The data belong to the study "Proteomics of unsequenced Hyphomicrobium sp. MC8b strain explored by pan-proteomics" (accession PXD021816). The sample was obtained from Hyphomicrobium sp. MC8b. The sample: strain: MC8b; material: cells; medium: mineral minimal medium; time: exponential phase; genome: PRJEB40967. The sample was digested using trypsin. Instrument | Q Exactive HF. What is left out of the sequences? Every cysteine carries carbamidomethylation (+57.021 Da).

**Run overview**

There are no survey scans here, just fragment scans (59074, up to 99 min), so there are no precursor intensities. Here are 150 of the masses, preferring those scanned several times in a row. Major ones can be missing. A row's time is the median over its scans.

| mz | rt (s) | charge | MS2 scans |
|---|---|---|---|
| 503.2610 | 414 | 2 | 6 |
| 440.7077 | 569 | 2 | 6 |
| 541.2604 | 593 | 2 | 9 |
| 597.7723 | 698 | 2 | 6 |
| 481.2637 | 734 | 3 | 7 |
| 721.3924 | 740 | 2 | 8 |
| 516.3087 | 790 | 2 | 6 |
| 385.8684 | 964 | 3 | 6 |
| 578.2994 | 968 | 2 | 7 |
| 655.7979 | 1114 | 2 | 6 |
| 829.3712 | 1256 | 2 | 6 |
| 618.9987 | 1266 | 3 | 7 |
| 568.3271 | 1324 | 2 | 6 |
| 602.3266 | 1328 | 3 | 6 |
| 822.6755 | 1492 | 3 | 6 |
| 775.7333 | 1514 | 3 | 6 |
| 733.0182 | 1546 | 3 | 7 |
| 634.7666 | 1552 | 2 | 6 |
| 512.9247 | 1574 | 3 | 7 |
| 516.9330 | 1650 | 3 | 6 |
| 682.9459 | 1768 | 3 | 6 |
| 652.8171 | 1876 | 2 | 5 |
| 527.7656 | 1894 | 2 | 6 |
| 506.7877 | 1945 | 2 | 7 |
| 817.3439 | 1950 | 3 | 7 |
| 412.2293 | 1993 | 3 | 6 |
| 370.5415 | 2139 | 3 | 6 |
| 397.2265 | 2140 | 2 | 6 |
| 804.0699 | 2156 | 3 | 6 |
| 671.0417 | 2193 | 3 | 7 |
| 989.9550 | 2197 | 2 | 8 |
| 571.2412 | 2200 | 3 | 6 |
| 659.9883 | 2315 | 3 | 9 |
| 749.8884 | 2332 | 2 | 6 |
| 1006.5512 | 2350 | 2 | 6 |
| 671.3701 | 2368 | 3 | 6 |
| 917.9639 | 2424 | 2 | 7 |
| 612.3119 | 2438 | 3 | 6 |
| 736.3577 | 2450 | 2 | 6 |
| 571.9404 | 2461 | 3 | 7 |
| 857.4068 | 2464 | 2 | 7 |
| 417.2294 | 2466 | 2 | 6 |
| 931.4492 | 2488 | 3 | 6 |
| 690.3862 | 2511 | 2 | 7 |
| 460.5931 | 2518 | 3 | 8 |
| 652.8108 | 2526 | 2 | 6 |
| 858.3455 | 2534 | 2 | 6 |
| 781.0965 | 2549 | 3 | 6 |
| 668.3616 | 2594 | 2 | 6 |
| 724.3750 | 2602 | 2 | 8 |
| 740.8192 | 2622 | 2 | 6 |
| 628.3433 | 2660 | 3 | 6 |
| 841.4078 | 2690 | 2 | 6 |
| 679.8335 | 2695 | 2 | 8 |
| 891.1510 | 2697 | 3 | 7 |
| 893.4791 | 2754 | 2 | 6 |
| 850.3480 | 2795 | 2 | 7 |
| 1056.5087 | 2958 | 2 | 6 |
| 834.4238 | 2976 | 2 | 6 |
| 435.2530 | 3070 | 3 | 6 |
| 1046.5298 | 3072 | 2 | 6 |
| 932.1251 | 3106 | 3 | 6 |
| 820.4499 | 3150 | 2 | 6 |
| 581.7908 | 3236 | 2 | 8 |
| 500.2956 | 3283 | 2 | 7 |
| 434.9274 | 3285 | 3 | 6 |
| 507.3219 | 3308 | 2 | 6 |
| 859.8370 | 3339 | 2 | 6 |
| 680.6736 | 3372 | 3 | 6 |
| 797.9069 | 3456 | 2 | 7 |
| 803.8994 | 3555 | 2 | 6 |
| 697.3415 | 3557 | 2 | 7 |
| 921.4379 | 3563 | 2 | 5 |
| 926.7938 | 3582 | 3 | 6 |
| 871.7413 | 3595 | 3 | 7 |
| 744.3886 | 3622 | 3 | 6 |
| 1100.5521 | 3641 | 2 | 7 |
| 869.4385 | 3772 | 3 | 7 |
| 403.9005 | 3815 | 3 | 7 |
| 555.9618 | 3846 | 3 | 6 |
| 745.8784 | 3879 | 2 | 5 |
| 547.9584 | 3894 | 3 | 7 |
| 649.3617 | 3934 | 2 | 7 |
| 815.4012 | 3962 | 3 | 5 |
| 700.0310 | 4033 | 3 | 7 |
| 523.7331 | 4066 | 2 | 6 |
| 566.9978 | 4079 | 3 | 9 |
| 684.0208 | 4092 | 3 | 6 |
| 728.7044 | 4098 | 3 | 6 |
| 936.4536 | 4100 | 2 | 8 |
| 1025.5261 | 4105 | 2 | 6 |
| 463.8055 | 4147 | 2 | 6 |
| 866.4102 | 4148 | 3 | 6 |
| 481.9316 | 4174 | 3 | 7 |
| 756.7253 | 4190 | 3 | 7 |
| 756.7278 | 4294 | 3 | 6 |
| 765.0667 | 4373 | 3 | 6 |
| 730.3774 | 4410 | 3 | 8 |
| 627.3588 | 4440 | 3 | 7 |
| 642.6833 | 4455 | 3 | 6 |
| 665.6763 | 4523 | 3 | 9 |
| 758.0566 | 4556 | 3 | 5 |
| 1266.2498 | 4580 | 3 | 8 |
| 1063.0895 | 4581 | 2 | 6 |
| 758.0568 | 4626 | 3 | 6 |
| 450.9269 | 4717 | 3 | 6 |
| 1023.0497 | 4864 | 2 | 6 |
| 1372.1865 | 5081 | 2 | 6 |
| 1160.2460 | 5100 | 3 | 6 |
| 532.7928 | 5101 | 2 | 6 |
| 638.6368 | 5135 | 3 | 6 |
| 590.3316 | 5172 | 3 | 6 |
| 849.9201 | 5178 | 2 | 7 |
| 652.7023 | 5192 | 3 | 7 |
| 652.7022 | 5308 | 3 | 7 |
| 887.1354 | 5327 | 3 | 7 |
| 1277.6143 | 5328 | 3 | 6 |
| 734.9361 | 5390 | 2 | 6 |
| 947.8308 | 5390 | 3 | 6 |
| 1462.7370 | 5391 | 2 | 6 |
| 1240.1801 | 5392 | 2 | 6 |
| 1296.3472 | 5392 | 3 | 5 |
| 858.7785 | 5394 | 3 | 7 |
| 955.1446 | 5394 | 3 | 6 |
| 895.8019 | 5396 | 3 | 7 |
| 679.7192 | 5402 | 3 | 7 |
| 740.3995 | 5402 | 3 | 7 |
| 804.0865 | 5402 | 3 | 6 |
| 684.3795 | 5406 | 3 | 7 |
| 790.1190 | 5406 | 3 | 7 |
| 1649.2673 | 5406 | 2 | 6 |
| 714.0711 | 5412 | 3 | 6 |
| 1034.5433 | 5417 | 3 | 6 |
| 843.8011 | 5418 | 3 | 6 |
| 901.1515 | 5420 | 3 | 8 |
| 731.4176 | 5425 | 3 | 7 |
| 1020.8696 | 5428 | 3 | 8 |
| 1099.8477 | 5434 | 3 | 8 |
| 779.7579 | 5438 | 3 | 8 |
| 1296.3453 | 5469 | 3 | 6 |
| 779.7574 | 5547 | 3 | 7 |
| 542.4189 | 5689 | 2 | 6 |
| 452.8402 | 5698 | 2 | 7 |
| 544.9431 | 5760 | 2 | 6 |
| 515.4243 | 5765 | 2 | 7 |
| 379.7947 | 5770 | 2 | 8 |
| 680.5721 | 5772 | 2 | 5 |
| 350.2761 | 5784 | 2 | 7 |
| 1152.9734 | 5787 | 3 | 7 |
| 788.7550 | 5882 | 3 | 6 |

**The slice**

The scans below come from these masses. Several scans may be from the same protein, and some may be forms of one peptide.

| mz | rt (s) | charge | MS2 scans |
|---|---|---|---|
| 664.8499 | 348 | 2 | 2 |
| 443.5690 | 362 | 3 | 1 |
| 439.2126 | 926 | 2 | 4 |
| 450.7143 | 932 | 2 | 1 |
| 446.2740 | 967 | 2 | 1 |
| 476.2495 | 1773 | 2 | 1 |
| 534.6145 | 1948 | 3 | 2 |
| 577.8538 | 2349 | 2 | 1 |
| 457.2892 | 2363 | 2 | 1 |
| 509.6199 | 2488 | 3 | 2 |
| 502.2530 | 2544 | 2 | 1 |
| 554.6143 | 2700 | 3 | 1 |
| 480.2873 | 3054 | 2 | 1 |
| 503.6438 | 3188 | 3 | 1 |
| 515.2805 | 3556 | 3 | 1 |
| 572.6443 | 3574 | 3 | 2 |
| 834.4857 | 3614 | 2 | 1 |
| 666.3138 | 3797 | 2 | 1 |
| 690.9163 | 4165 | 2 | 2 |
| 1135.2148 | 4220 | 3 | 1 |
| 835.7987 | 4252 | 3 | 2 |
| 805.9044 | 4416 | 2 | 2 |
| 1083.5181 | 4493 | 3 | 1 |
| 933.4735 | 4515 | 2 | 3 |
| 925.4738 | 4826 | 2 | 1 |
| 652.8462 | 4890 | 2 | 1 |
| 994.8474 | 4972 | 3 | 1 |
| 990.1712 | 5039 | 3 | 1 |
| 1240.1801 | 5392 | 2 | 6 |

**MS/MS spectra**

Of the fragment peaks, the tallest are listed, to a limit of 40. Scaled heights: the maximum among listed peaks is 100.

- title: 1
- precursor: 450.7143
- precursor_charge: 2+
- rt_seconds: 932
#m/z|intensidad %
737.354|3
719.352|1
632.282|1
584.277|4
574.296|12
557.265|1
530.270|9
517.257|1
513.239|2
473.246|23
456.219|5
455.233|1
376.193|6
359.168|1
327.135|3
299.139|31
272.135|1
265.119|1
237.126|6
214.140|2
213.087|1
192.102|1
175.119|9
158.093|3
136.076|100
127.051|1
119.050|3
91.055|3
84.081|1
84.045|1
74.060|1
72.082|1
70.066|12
Shortlist:
  YYTPSNR	99%
Fragment annotation: {"136.076": "immonium Y", "299.139": "a2", "473.246": "y4", "70.066": "immonium P", "574.296": "y5", "175.119": "y1", "376.193": "y3", "237.126": "y4++", "456.219": "y4-NH3", "737.354": "y6", "158.093": "y1-NH3", "327.135": "b2", "265.119": "int YT", "272.135": "y2-NH3", "557.265": "y5-NH3", "74.060": "immonium T", "455.233": "y4-H2O", "359.168": "y3-NH3", "719.352": "y6-H2O"}

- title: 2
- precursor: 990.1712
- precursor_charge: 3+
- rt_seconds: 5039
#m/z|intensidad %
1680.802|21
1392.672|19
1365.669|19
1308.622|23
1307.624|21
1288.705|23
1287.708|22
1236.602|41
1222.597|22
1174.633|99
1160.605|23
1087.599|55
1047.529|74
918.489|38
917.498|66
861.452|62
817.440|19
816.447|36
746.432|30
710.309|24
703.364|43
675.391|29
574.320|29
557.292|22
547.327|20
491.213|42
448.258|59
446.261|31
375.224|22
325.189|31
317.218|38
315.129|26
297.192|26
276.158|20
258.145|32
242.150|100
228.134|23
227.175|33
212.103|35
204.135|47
Shortlist:
  AGLMANDLITHLDN(+0.98)EAISGLTLEQAVEK selected as M+1	65%
  AGLMAN(+0.98)DLITHLDNEAISGLTLEQAVEK selected as M+1	25%
Fragment annotation for the leading candidate: {"242.150": "b3", "1174.633": "y11", "917.498": "y8", "1087.599": "y10", "703.364": "y6", "816.447": "y7", "227.175": "int LI", "258.145": "y2-H2O", "446.261": "y4", "574.320": "y5", "1288.705": "y12 isotope", "1287.708": "y12", "557.292": "y5-NH3", "375.224": "y3", "1680.802": "b16", "276.158": "y2"}

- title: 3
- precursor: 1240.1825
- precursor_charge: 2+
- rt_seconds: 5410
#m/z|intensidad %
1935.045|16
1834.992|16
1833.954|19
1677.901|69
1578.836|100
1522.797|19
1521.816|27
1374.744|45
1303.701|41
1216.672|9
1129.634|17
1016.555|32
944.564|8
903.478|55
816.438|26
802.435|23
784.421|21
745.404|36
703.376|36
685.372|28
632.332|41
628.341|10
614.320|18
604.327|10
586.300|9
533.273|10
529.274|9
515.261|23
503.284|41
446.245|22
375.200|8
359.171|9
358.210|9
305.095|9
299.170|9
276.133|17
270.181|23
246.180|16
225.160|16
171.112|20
Shortlist: none found

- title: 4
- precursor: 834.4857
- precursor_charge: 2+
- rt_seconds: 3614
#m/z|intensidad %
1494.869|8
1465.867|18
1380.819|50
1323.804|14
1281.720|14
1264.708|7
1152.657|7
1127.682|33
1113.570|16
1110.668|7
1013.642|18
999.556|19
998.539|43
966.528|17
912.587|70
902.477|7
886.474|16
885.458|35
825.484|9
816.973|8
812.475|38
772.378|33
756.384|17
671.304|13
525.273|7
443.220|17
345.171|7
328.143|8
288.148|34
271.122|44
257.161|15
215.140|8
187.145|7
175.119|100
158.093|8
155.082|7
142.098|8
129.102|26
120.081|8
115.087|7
Shortlist: not identified

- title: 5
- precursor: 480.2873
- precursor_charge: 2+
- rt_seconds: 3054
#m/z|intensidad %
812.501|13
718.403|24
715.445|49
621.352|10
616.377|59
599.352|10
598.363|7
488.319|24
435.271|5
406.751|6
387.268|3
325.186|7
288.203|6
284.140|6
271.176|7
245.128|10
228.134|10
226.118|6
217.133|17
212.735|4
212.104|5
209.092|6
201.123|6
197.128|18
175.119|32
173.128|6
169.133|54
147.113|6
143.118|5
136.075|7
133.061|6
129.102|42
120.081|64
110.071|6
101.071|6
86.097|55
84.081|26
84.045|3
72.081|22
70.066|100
Shortlist:
  FPVQTVLR	99%
Fragment annotation: {"70.066": "immonium P", "120.081": "immonium F", "616.377": "y5", "86.097": "immonium L/I", "169.133": "int PV-CO", "715.445": "y6", "175.119": "y1", "488.319": "y4", "72.081": "immonium V", "197.128": "int PV", "217.133": "a2", "812.501": "y7", "245.128": "b2", "599.352": "y5-NH3", "228.134": "int VQ", "598.363": "y5-H2O", "271.176": "y2-NH3", "325.186": "int PVQ", "173.128": "int TV-CO", "406.751": "y7++", "201.123": "int TV", "101.071": "immonium Q", "288.203": "y2", "387.268": "y3", "84.045": "immonium Q-NH3"}

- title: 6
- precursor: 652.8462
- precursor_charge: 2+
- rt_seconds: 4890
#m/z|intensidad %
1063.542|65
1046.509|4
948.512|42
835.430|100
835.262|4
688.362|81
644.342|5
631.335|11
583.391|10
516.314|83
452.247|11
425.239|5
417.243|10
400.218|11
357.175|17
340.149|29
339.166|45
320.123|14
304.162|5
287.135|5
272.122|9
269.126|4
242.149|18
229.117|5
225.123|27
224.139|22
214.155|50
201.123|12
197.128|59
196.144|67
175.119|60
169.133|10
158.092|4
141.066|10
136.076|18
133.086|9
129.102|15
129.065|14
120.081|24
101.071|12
Shortlist:
  QLDLFGDVLER	99%
Fragment annotation: {"835.430": "y7", "516.314": "y4", "688.362": "y6", "1063.542": "y9", "175.119": "y1", "214.155": "a2", "339.166": "b3-H2O", "948.512": "y8", "340.149": "b3-NH3", "225.123": "b2-NH3", "120.081": "immonium F", "224.139": "b2-H2O", "242.149": "b2", "357.175": "b3", "320.123": "int FGD", "101.071": "a1", "201.123": "int LD-CO", "400.218": "y3-NH3", "452.247": "b4-H2O", "631.335": "y5", "417.243": "y3", "272.122": "int GDV", "229.117": "int LD", "287.135": "y2-NH3", "304.162": "y2", "1046.509": "y9-NH3", "158.092": "y1-NH3"}

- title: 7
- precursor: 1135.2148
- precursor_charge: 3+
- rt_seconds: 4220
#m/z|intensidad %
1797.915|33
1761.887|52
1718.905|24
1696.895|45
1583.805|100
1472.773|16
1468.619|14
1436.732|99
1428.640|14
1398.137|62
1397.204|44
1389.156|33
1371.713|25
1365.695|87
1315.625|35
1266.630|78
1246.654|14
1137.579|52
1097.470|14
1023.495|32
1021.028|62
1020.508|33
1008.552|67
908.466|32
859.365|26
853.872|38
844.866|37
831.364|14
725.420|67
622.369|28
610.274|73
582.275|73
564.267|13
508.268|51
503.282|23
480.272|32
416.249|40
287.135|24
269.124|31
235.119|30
Shortlist:
  GTQWHP(+15.99)GAGVGMGTDHTIFAVEEGTVEFATKR selected as M+1	50%
  GTQWHPGAGVGM(+15.99)GTDHTIFAVEEGTVEFATKR selected as M+1	35%
Fragment annotation for the leading candidate: {"1583.805": "y14", "1436.732": "y13", "1365.695": "y12", "1266.630": "y11", "610.274": "b5", "582.275": "a5", "1008.552": "y9", "1137.579": "y10", "1696.895": "y15", "1397.204": "y27++", "853.872": "b17++", "844.866": "b17-H2O++", "1797.915": "y16", "269.124": "b3-H2O", "622.369": "y5", "287.135": "b3", "1468.619": "b15"}

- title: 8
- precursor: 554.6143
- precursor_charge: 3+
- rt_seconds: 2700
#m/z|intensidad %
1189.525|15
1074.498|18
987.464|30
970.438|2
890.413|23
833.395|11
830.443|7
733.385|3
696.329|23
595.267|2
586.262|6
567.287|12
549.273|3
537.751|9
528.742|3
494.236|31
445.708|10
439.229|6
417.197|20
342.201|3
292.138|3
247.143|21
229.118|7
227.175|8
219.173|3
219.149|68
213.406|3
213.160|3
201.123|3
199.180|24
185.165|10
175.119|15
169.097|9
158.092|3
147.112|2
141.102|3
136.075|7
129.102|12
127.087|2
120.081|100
Shortlist:
  FVIIDSPGHEQYTR	99%
Fragment annotation: {"120.081": "immonium F", "219.149": "a2", "494.236": "y8++", "987.464": "y8", "199.180": "int II-CO", "890.413": "y7", "696.329": "y5", "247.143": "b2", "417.197": "y6++", "1074.498": "y9", "1189.525": "y10", "175.119": "y1", "567.287": "y4", "833.395": "y6", "185.165": "int VI-CO", "445.708": "y7++", "537.751": "y9++", "227.175": "int II", "229.118": "int ID", "136.075": "immonium Y", "586.262": "y10-H2O++", "439.229": "y3", "549.273": "y4-H2O", "213.160": "int VI", "292.138": "int PGH", "342.201": "int IID", "158.092": "y1-NH3", "201.123": "int ID-CO", "528.742": "y9-H2O++", "595.267": "y10++", "970.438": "y8-NH3"}

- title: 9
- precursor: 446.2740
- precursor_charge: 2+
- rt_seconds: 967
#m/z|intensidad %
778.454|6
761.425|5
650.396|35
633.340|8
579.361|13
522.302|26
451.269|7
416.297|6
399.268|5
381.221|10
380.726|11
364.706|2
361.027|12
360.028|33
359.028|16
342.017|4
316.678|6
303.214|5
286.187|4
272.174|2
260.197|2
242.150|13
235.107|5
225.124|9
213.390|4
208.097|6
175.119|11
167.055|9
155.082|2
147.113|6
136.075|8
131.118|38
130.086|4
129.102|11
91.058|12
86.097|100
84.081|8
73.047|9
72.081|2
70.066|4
Shortlist:
  LQAYLRK	99%
Fragment annotation: {"86.097": "immonium L/I", "650.396": "y5", "242.150": "b2", "579.361": "y4", "129.102": "y1-H2O", "381.221": "y6-NH3++", "225.124": "b2-NH3", "84.081": "immonium K-NH3", "136.075": "immonium Y", "778.454": "y6", "147.113": "y1", "416.297": "y3", "761.425": "y6-NH3", "399.268": "y3-NH3", "235.107": "int AY", "303.214": "y2", "286.187": "y2-NH3", "130.086": "y1-NH3", "364.706": "b6-NH3++"}

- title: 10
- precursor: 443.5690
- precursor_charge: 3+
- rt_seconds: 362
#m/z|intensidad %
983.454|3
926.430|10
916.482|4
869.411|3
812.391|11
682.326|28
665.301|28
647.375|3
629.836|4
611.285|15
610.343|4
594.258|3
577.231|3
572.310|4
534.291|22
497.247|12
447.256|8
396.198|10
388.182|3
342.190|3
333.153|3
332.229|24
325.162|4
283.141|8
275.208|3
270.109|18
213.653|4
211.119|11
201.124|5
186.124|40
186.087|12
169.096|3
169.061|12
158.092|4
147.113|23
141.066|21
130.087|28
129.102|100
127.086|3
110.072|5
Shortlist:
  ANARPGDISDGKK	99%
Fragment annotation: {"129.102": "y1-H2O", "186.124": "int GK", "665.301": "b7-NH3", "682.326": "b7", "130.087": "y1-NH3", "332.229": "y3", "147.113": "y1", "534.291": "y5", "270.109": "int PGD", "169.061": "b2-NH3", "186.087": "b2", "396.198": "b4-NH3", "447.256": "y4", "201.124": "int IS", "572.310": "y11++", "158.092": "a2", "916.482": "y9", "342.190": "int NAR", "647.375": "y6", "388.182": "int SDGK", "333.153": "b7-NH3++", "275.208": "y2"}

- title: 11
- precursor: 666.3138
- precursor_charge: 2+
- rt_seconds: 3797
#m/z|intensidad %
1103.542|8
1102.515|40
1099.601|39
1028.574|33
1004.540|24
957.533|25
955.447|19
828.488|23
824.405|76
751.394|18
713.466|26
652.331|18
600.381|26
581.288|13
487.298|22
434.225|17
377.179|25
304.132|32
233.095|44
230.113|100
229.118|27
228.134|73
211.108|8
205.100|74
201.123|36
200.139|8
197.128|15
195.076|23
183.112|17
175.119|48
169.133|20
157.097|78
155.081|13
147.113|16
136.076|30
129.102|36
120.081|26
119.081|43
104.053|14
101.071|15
Shortlist:
  TQFMPFGYGQR	90%
Fragment annotation: {"230.113": "b2", "824.405": "y7", "175.119": "y1", "1102.515": "y9", "136.076": "immonium Y", "120.081": "immonium F", "377.179": "b3", "955.447": "y8", "101.071": "immonium Q", "104.053": "immonium M"}

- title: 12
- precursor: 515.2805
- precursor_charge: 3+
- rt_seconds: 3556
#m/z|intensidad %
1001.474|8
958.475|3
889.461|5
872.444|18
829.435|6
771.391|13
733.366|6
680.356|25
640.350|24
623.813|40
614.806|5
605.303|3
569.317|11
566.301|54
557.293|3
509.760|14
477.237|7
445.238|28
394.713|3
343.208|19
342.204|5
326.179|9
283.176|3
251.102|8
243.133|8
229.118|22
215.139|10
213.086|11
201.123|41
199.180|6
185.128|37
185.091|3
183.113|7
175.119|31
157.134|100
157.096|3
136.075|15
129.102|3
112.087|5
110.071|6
Shortlist:
  ALLDLETMASRPAR	99%
Fragment annotation: {"157.134": "a2", "566.301": "y10++", "201.123": "int LD-CO", "623.813": "y11++", "185.128": "b2", "175.119": "y1", "445.238": "y8++", "680.356": "y12++", "640.350": "y6-NH3", "229.118": "int LD", "343.208": "y3", "872.444": "y8-NH3", "509.760": "y9++", "771.391": "y7-NH3", "569.317": "y5-NH3", "215.139": "int LE-CO", "326.179": "y3-NH3", "243.133": "int LE", "1001.474": "y9-NH3", "614.806": "y11-H2O++", "889.461": "y8", "342.204": "int LLD", "112.087": "immonium R-NH3", "394.713": "y7++", "557.293": "y10-H2O++"}

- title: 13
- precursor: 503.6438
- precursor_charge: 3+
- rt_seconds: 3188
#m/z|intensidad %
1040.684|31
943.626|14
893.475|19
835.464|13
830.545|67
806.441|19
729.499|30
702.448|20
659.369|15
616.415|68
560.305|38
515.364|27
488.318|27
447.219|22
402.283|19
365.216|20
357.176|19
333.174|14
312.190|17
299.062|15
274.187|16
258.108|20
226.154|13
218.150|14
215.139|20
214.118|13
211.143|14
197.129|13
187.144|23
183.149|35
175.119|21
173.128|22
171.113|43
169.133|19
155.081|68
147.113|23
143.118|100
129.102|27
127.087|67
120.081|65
Shortlist:
  GPVNTPITLTVVR(+14.02)K	75%
  something unlisted	25%
Fragment annotation: {"155.081": "b2", "616.415": "y5", "830.545": "y7", "127.087": "a2", "1040.684": "y9", "729.499": "y6", "129.102": "y1-H2O", "515.364": "y4", "147.113": "y1", "312.190": "int TPI", "943.626": "y8", "226.154": "a3"}

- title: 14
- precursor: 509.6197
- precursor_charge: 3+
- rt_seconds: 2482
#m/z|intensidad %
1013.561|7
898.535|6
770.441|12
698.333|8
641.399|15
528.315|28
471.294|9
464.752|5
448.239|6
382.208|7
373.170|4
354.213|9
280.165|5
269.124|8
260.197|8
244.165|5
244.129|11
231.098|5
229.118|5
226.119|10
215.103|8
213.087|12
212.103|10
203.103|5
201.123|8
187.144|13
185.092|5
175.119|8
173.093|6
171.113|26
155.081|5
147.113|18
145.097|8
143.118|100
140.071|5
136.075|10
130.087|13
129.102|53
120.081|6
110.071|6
Shortlist:
  AVETLDKQ(+0.98)IGPNIK	70%
  AVETLDKQ(+0.98)IGPNLK	30%
Fragment annotation for the leading candidate: {"143.118": "a2", "129.102": "y1-H2O", "528.315": "y5", "171.113": "b2", "147.113": "y1", "641.399": "y6", "130.087": "y1-NH3", "213.087": "int ET-H2O", "770.441": "y7", "244.129": "int DK", "212.103": "int PN", "471.294": "y4", "269.124": "int GPN", "260.197": "y2", "201.123": "int VE-CO", "1013.561": "y9", "382.208": "int IGPN", "898.535": "y8", "229.118": "int VE", "231.098": "int ET", "203.103": "int ET-CO", "155.081": "int GP", "373.170": "int DKQ(+0.98)"}

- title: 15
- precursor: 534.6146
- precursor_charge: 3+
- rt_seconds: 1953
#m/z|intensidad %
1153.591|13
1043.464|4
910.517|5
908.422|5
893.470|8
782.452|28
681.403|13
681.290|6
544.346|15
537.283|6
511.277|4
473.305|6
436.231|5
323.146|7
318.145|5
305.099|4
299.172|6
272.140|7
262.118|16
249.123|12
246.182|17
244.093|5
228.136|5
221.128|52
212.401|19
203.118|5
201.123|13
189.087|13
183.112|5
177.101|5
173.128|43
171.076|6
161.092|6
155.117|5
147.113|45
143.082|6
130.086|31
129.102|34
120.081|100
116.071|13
Shortlist:
  ISTFNEQTHANLVK	85%
  something unlisted	15%
Fragment annotation: {"120.081": "immonium F", "221.128": "int TF-CO", "147.113": "y1", "173.128": "a2", "129.102": "y1-H2O", "130.086": "y1-NH3", "782.452": "y7", "246.182": "y2", "262.118": "int FN", "544.346": "y5", "681.403": "y6", "1153.591": "y10", "201.123": "b2", "189.087": "int ST", "249.123": "int TF", "323.146": "int HAN", "171.076": "int ST-H2O", "473.305": "y4", "161.092": "int ST-CO", "299.172": "int ANL", "436.231": "int HANL", "183.112": "b2-H2O", "244.093": "int NE", "910.517": "y8", "228.136": "int NL", "511.277": "y9-H2O++"}

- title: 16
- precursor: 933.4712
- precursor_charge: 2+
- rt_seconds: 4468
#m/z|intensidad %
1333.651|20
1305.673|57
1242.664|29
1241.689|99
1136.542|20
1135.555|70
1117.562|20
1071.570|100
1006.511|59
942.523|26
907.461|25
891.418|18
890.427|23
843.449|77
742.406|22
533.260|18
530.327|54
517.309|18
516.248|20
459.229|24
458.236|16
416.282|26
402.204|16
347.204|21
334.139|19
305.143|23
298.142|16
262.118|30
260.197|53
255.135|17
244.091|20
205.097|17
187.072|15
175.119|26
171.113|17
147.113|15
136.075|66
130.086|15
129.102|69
Shortlist:
  GEFGGLGIEVTM(+15.99)ENGVIK	99%
Fragment annotation: {"1071.570": "y10-CH4SO", "1135.555": "y10", "129.102": "y1-H2O", "1006.511": "y9", "1305.673": "y12", "530.327": "y5", "260.197": "y2", "262.118": "int FGG", "942.523": "y9-CH4SO", "416.282": "y4", "907.461": "y8", "890.427": "y8-NH3", "742.406": "y7-CH4SO", "1117.562": "y10-H2O", "334.139": "b3", "187.072": "b2", "147.113": "y1", "130.086": "y1-NH3"}

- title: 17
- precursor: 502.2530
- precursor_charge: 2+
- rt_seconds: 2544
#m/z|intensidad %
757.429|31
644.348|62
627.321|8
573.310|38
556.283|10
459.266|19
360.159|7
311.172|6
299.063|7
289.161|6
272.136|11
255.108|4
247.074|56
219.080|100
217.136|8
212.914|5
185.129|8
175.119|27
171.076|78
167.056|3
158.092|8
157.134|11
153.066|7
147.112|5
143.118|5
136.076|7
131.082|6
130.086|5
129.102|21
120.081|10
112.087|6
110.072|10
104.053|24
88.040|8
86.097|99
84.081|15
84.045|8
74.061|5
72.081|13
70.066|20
Shortlist:
  DMLANGLNR	99%
Fragment annotation: {"219.080": "a2", "86.097": "immonium L/I", "644.348": "y6", "247.074": "b2", "573.310": "y5", "757.429": "y7", "175.119": "y1", "104.053": "immonium M", "459.266": "y4", "157.134": "int LA-CO", "272.136": "y2-NH3", "556.283": "y5-NH3", "158.092": "y1-NH3", "627.321": "y6-NH3", "88.040": "a1", "185.129": "int LA", "360.159": "b3", "112.087": "immonium R-NH3", "289.161": "y2"}

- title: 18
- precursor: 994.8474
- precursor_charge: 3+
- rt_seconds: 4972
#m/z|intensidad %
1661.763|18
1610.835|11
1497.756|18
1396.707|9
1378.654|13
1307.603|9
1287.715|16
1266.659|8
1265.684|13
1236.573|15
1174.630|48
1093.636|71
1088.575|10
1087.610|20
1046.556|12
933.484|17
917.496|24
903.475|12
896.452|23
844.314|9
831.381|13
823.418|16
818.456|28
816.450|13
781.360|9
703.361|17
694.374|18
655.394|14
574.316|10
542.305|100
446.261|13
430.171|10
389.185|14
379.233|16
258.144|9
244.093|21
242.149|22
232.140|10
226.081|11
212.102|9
Shortlist:
  AGLM(+15.99)ANDLITHLDNEAISGLTLEQAVEK	90%
Fragment annotation: {"1174.630": "y11", "917.496": "y8", "242.149": "b3", "1087.610": "y10", "703.361": "y6", "1287.715": "y12", "389.185": "b4", "446.261": "y4", "816.450": "y7", "574.316": "y5", "258.144": "y2-H2O", "1266.659": "b12"}

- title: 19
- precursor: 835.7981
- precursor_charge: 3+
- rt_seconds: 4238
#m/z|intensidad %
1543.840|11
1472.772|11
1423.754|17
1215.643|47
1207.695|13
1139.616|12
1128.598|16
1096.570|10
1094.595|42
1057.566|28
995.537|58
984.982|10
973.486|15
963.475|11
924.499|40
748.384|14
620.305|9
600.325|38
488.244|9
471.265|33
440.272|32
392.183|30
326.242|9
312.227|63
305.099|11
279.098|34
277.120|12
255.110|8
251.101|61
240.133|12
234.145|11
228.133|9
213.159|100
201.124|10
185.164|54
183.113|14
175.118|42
Shortlist:
  LVVLINGGSASASEIVAGALQDHKR	90%
Fragment annotation: {"213.159": "b2", "312.227": "b3", "995.537": "y9", "185.164": "a2", "1094.595": "y10", "175.118": "y1", "924.499": "y8", "440.272": "y3", "1423.754": "y13", "1207.695": "y11", "326.242": "int VLI", "228.133": "int IN"}

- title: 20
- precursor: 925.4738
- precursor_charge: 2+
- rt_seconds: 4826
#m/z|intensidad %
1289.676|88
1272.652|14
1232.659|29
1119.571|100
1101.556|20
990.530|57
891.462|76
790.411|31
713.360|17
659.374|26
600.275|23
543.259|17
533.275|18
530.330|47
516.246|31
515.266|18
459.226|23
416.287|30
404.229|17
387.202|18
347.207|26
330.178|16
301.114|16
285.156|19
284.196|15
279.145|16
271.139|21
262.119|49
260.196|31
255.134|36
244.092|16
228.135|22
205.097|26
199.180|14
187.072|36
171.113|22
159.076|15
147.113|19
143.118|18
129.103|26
Against scan 16, the neutral mass is about 15.99 Da lighter. The peaks in common include scan 16's b2, y1, y2, y4 and y5. Moved by the same mass: scan 16's y8 to 891.462, y9 to 990.530, y10 to 1119.571, y12 to 1289.676.
Shortlist:
  GEFGGLGIEVTMENGVIK	99%
Fragment annotation: {"1119.571": "y10", "1289.676": "y12", "891.462": "y8", "990.530": "y9", "262.119": "int FGG", "530.330": "y5", "187.072": "b2", "260.196": "y2", "790.411": "y7", "416.287": "y4", "1232.659": "y11", "129.103": "y1-H2O", "659.374": "y6", "205.097": "int FG", "600.275": "b7-H2O", "171.113": "int GL", "228.135": "int GGL", "271.139": "int NGV", "1101.556": "y10-H2O", "285.156": "int GGLG", "147.113": "y1", "143.118": "int GL-CO", "543.259": "b6-H2O", "713.360": "b8-H2O", "301.114": "int ENG", "244.092": "int EN", "284.196": "int LGI", "159.076": "a2", "1272.652": "y12-NH3"}

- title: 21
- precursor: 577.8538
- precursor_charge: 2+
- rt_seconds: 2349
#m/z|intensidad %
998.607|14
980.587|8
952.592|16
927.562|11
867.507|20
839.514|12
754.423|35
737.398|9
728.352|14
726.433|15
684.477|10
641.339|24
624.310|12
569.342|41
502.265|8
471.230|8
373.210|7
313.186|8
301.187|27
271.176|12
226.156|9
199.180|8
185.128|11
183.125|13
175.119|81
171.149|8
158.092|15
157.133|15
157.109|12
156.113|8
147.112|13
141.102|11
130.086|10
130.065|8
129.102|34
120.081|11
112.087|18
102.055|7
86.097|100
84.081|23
Shortlist:
  RANEVAIILR	99%
Fragment annotation: {"86.097": "immonium L/I", "175.119": "y1", "569.342": "precursor-NH3++", "754.423": "b7", "641.339": "b6", "867.507": "b8", "112.087": "immonium R-NH3", "952.592": "a9", "157.133": "int AI-CO", "158.092": "y1-NH3", "998.607": "y9", "271.176": "y2-NH3", "839.514": "a8", "157.109": "y1-H2O", "624.310": "b6-NH3", "927.562": "y8", "185.128": "int AI", "684.477": "y6", "737.398": "b7-NH3", "471.230": "b4", "980.587": "b9", "102.055": "immonium E"}

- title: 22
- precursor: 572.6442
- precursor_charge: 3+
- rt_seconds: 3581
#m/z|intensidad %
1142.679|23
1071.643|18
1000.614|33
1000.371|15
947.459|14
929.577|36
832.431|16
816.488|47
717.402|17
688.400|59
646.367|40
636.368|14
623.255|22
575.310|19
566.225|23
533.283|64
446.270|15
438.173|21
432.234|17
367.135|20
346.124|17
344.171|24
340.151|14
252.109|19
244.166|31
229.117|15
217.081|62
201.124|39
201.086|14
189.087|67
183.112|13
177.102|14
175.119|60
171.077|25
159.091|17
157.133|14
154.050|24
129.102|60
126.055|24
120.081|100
Shortlist:
  SEEVEAAALKLDSVVR	99%
Fragment annotation: {"189.087": "a2", "217.081": "b2", "175.119": "y1", "688.400": "y6", "816.488": "y7", "929.577": "y8", "1000.614": "y9", "1142.679": "y11", "575.310": "y5", "1071.643": "y10", "346.124": "b3", "636.368": "y12++"}

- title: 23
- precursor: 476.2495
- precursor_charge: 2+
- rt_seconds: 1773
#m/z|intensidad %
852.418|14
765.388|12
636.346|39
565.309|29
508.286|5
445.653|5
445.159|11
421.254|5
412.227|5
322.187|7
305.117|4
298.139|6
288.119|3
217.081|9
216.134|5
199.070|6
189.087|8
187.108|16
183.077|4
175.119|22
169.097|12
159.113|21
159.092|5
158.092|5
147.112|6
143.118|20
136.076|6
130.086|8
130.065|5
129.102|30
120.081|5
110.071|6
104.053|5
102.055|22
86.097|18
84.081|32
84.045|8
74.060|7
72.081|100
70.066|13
Shortlist:
  VSEAGSVFR	99%
Fragment annotation: {"72.081": "immonium V", "636.346": "y6", "565.309": "y5", "175.119": "y1", "102.055": "immonium E", "159.113": "a2", "187.108": "b2", "852.418": "y8", "765.388": "y7", "169.097": "b2-H2O", "217.081": "int SE", "189.087": "int SE-CO", "84.045": "immonium E-H2O", "322.187": "y2", "298.139": "b3-H2O", "199.070": "int SE-H2O", "421.254": "y3", "158.092": "y1-NH3", "508.286": "y4", "120.081": "immonium F", "288.119": "int SEA"}

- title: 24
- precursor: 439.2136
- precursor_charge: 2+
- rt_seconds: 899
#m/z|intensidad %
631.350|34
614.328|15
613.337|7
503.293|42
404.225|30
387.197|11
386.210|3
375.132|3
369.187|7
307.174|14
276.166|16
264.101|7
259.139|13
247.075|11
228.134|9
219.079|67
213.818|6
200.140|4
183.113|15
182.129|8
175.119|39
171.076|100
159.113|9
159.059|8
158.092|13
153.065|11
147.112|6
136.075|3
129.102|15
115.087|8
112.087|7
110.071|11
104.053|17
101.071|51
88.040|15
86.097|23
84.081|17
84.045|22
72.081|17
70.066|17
Shortlist:
  DMQVQTR	99%
Fragment annotation: {"219.079": "a2", "101.071": "immonium Q", "503.293": "y4", "175.119": "y1", "631.350": "y5", "404.225": "y3", "84.045": "immonium Q-NH3", "104.053": "immonium M", "72.081": "immonium V", "276.166": "y2", "88.040": "a1", "614.328": "y5-NH3", "307.174": "y5-H2O++", "158.092": "y1-NH3", "259.139": "y2-NH3", "247.075": "b2", "387.197": "y3-NH3", "228.134": "int QV", "613.337": "y5-H2O", "112.087": "immonium R-NH3", "200.140": "int QV-CO", "386.210": "y3-H2O", "375.132": "b3"}

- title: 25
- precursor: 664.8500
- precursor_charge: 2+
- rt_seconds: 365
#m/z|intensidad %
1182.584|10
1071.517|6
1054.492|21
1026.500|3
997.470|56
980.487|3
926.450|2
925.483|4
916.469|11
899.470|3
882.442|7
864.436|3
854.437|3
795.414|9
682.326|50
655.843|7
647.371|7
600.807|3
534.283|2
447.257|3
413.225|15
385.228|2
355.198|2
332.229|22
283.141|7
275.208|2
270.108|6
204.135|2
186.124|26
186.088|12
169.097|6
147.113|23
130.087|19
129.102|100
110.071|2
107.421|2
The same neutral mass as scan 10, in a different charge state and at about the same time. The peaks in common include that scan's b7, y1, y2, y3, y4, y5, y6 and y9.
Shortlist:
  ANARPGDISDGKK	99%
Fragment annotation: {"129.102": "y1-H2O", "997.470": "b10", "682.326": "b7", "186.124": "int GK", "147.113": "y1", "332.229": "y3", "1054.492": "b11", "130.087": "y1-NH3", "413.225": "b4", "186.088": "b2", "916.469": "y9", "1182.584": "b12", "795.414": "b8", "647.371": "y6", "655.843": "precursor-H2O++", "882.442": "b9", "270.108": "int PGD", "864.436": "b9-H2O", "1026.500": "a11", "447.257": "y4", "385.228": "a4", "275.208": "y2", "534.283": "y5"}

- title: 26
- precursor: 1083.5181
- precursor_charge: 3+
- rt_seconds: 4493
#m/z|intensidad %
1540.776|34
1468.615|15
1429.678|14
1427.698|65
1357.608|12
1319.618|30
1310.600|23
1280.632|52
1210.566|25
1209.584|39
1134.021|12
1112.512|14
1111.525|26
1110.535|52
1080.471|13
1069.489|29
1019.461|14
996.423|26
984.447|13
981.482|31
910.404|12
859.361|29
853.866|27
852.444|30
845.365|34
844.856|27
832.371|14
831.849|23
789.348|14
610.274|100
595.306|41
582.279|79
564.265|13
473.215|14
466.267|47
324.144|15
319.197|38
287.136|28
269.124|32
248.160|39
Shortlist:
  GTQWHP(+15.99)GAGVGMGTDHTIFAVEEGTVEFATK selected as M+2	55%
  GTQWHPGAGVGM(+15.99)GTDHTIFAVEEGTVEFATK selected as M+2	40%
Fragment annotation for the leading candidate: {"610.274": "b5", "582.279": "a5", "1427.698": "y13", "1280.632": "y12", "1110.535": "y10", "466.267": "y4", "595.306": "y5", "248.160": "y2", "1209.584": "y11", "319.197": "y3", "1540.776": "y14", "845.365": "b17-NH3++", "269.124": "b3-H2O", "981.482": "y9", "852.444": "y8", "287.136": "b3", "853.866": "b17++", "844.856": "b17-H2O++", "1111.525": "y21-H2O++", "1310.600": "y26-NH3++", "324.144": "int WH", "1468.615": "b15", "1019.461": "b20++", "473.215": "b4", "910.404": "b18++"}

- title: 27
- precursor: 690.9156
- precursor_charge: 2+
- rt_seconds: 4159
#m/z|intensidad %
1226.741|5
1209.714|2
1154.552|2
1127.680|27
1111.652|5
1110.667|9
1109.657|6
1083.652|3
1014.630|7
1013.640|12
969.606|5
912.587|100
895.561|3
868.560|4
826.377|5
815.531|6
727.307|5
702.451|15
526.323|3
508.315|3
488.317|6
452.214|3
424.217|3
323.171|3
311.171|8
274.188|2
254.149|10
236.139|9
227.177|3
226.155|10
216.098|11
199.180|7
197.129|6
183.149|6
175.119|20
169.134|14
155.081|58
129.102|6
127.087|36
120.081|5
Shortlist: unassigned

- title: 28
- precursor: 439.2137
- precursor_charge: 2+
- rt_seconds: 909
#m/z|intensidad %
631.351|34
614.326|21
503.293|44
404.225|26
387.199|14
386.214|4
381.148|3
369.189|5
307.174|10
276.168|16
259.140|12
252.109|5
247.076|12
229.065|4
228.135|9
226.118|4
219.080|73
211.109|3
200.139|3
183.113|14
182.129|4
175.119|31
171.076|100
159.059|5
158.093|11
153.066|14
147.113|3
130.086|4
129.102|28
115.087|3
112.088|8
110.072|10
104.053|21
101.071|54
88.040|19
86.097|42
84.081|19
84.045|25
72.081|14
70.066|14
Same precursor as scan 24 and at about the same time. Shared peaks include scan 24's b2, y1, y2, y3, y4 and y5.
Shortlist:
  DMQVQTR	99%
Fragment annotation: {"219.080": "a2", "101.071": "immonium Q", "503.293": "y4", "631.351": "y5", "175.119": "y1", "404.225": "y3", "84.045": "immonium Q-NH3", "104.053": "immonium M", "614.326": "y5-NH3", "88.040": "a1", "276.168": "y2", "72.081": "immonium V", "387.199": "y3-NH3", "247.076": "b2", "259.140": "y2-NH3", "158.093": "y1-NH3", "307.174": "y5-H2O++", "228.135": "int QV", "112.088": "immonium R-NH3", "386.214": "y3-H2O", "229.065": "b2-H2O", "200.139": "int QV-CO"}

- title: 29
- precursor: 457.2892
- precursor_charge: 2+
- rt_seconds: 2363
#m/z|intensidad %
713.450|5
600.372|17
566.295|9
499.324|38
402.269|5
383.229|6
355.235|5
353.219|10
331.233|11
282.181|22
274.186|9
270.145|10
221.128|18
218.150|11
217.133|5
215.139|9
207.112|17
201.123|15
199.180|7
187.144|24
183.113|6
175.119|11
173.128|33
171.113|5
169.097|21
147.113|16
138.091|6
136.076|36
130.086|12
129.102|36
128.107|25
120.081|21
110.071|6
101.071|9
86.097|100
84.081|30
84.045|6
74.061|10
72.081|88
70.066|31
Shortlist:
  VTITPAIAK	99%
Fragment annotation: {"86.097": "immonium L/I", "72.081": "immonium V", "499.324": "y5", "129.102": "y1-H2O", "173.128": "a2", "70.066": "immonium P", "84.081": "immonium K-NH3", "187.144": "int TI-CO", "282.181": "int PAI", "169.097": "int PA", "600.372": "y6", "147.113": "y1", "201.123": "b2", "130.086": "y1-NH3", "218.150": "y2", "331.233": "y3", "353.219": "int PAIA", "74.061": "immonium T", "270.145": "int TPA", "215.139": "int TI", "383.229": "int ITPA", "183.113": "b2-H2O", "402.269": "y4", "713.450": "y7"}

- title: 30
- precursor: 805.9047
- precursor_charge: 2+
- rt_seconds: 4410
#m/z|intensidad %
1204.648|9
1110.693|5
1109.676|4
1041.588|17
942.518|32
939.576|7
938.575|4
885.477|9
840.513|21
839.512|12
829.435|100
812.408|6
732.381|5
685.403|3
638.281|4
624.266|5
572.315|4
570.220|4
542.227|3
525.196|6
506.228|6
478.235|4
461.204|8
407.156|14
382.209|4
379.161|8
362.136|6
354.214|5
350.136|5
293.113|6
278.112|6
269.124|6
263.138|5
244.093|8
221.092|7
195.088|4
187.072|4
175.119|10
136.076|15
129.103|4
Shortlist:
  YGGEYVIPGNILCR	99%
Fragment annotation: {"829.435": "y7", "942.518": "y8", "1041.588": "y9", "136.076": "immonium Y", "407.156": "b4", "175.119": "y1", "1204.648": "y10", "379.161": "a4", "244.093": "int GGE", "221.092": "b2", "278.112": "b3", "812.408": "y7-NH3", "269.124": "int PGN", "293.113": "int EY", "350.136": "int GEY", "732.381": "y6", "263.138": "int YV", "187.072": "int GE", "382.209": "int IPGN", "570.220": "b5", "542.227": "a5"}

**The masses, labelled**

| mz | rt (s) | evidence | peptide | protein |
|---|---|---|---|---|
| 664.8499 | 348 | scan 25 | ANARPGDISDGKK | C-terminal processing peptidase-3. Serine peptidase. MEROPS family S41A (A0A1I7NU60) |
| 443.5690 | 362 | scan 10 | ANARPGDISDGKK | C-terminal processing peptidase-3. Serine peptidase. MEROPS family S41A (A0A1I7NU60) |
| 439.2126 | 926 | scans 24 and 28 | DMQVQTR | C-terminal processing peptidase-3. Serine peptidase. MEROPS family S41A (A0A1I7NU60) |
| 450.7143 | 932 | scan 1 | YYTPSNR | C-terminal processing peptidase-3. Serine peptidase. MEROPS family S41A (A0A1I7NU60) |
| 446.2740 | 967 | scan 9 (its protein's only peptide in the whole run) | LQAYLRK | DUF3126 domain-containing protein (N0B2T0) (rests on one peptide) |
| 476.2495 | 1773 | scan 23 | VSEAGSVFR | a variant or close relative of sulfate adenylyltransferase (A0A1I7NVY3) |
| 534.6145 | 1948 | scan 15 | ISTFNEQTHANLVK | - |
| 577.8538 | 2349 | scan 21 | RANEVAIILR | sulfate adenylyltransferase (A0A1I7NVY3) |
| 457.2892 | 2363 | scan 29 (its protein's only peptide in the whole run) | VTITPAIAK | Peptidoglycan glycosyltransferase (A0A1I7N406) (rests on one peptide) |
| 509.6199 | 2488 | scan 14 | AVETLDKQ(+0.98)IGPNIK (I or L uncertain) | C-terminal processing peptidase-3. Serine peptidase. MEROPS family S41A (A0A1I7NU60) |
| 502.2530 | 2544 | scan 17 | DMLANGLNR | sulfate adenylyltransferase (A0A1I7NVY3) |
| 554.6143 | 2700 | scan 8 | FVIIDSPGHEQYTR | sulfate adenylyltransferase (A0A1I7NVY3) |
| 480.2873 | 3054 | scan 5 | FPVQTVLR | sulfate adenylyltransferase (A0A1I7NVY3) |
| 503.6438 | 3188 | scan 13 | GPVNTPITLTVVR(+14.02)K (uncertain) | a variant or close relative of C-terminal processing peptidase-3. Serine peptidase. MEROPS family S41A (A0A1I7NU60), if the peptide is right |
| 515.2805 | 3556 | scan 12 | ALLDLETMASRPAR | sulfate adenylyltransferase (A0A1I7NVY3) |
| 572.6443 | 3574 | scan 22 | SEEVEAAALKLDSVVR | - |
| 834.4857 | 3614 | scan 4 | no label | - |
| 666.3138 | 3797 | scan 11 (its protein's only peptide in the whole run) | TQFMPFGYGQR | Cytochrome P450 (A0A1I7N148) (rests on one peptide) |
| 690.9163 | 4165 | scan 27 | no label | - |
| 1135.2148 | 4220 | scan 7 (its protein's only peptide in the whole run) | GTQWHP(+15.99)GAGVGMGTDHTIFAVEEGTVEFATKR selected as M+1 (site uncertain) | rpmA (rests on one peptide) |
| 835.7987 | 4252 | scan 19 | LVVLINGGSASASEIVAGALQDHKR | C-terminal processing peptidase-3. Serine peptidase. MEROPS family S41A (A0A1I7NU60) |
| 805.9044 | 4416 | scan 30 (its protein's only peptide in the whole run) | YGGEYVIPGNILCR | rpmA (rests on one peptide) |
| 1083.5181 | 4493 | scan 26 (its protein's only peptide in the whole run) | GTQWHP(+15.99)GAGVGMGTDHTIFAVEEGTVEFATK selected as M+2 (site uncertain) | rpmA (rests on one peptide) |
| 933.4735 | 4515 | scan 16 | GEFGGLGIEVTM(+15.99)ENGVIK | C-terminal processing peptidase-3. Serine peptidase. MEROPS family S41A (A0A1I7NU60) |
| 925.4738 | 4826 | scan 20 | GEFGGLGIEVTMENGVIK | C-terminal processing peptidase-3. Serine peptidase. MEROPS family S41A (A0A1I7NU60) |
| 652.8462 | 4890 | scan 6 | QLDLFGDVLER | C-terminal processing peptidase-3. Serine peptidase. MEROPS family S41A (A0A1I7NU60) |
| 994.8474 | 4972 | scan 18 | AGLM(+15.99)ANDLITHLDNEAISGLTLEQAVEK | C-terminal processing peptidase-3. Serine peptidase. MEROPS family S41A (A0A1I7NU60) |
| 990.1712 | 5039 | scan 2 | AGLMANDLITHLDN(+0.98)EAISGLTLEQAVEK selected as M+1 (uncertain) | C-terminal processing peptidase-3. Serine peptidase. MEROPS family S41A (A0A1I7NU60) |
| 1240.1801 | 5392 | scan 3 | no label | - |

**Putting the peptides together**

- Scans 1, 2, 6, 10, 14, 16, 18, 19, 20, 24, 25 and 28: 8 peptides of C-terminal processing peptidase-3. Serine peptidase. MEROPS family S41A (SAMN04488557_3628, A0A1I7NU60, Hyphomicrobium facile). These scans cover residues 43-53, 93-117, 130-157, 220-233, 277-314 and 347-353 of its 476 residues. Scan 13 may belong here too.
- Scans 5, 8, 12, 17, 21 and 23: 6 peptides of sulfate adenylyltransferase (SAMN04488557_3862, A0A1I7NVY3, Hyphomicrobium facile) or of its close relatives.
- Scans 7, 26 and 30: 3 peptides of Large ribosomal subunit protein bL27 (rpmA, A0A1I7MTP5, Hyphomicrobium facile). These scans cover residues 26-39 and 42-73 of its 90 residues.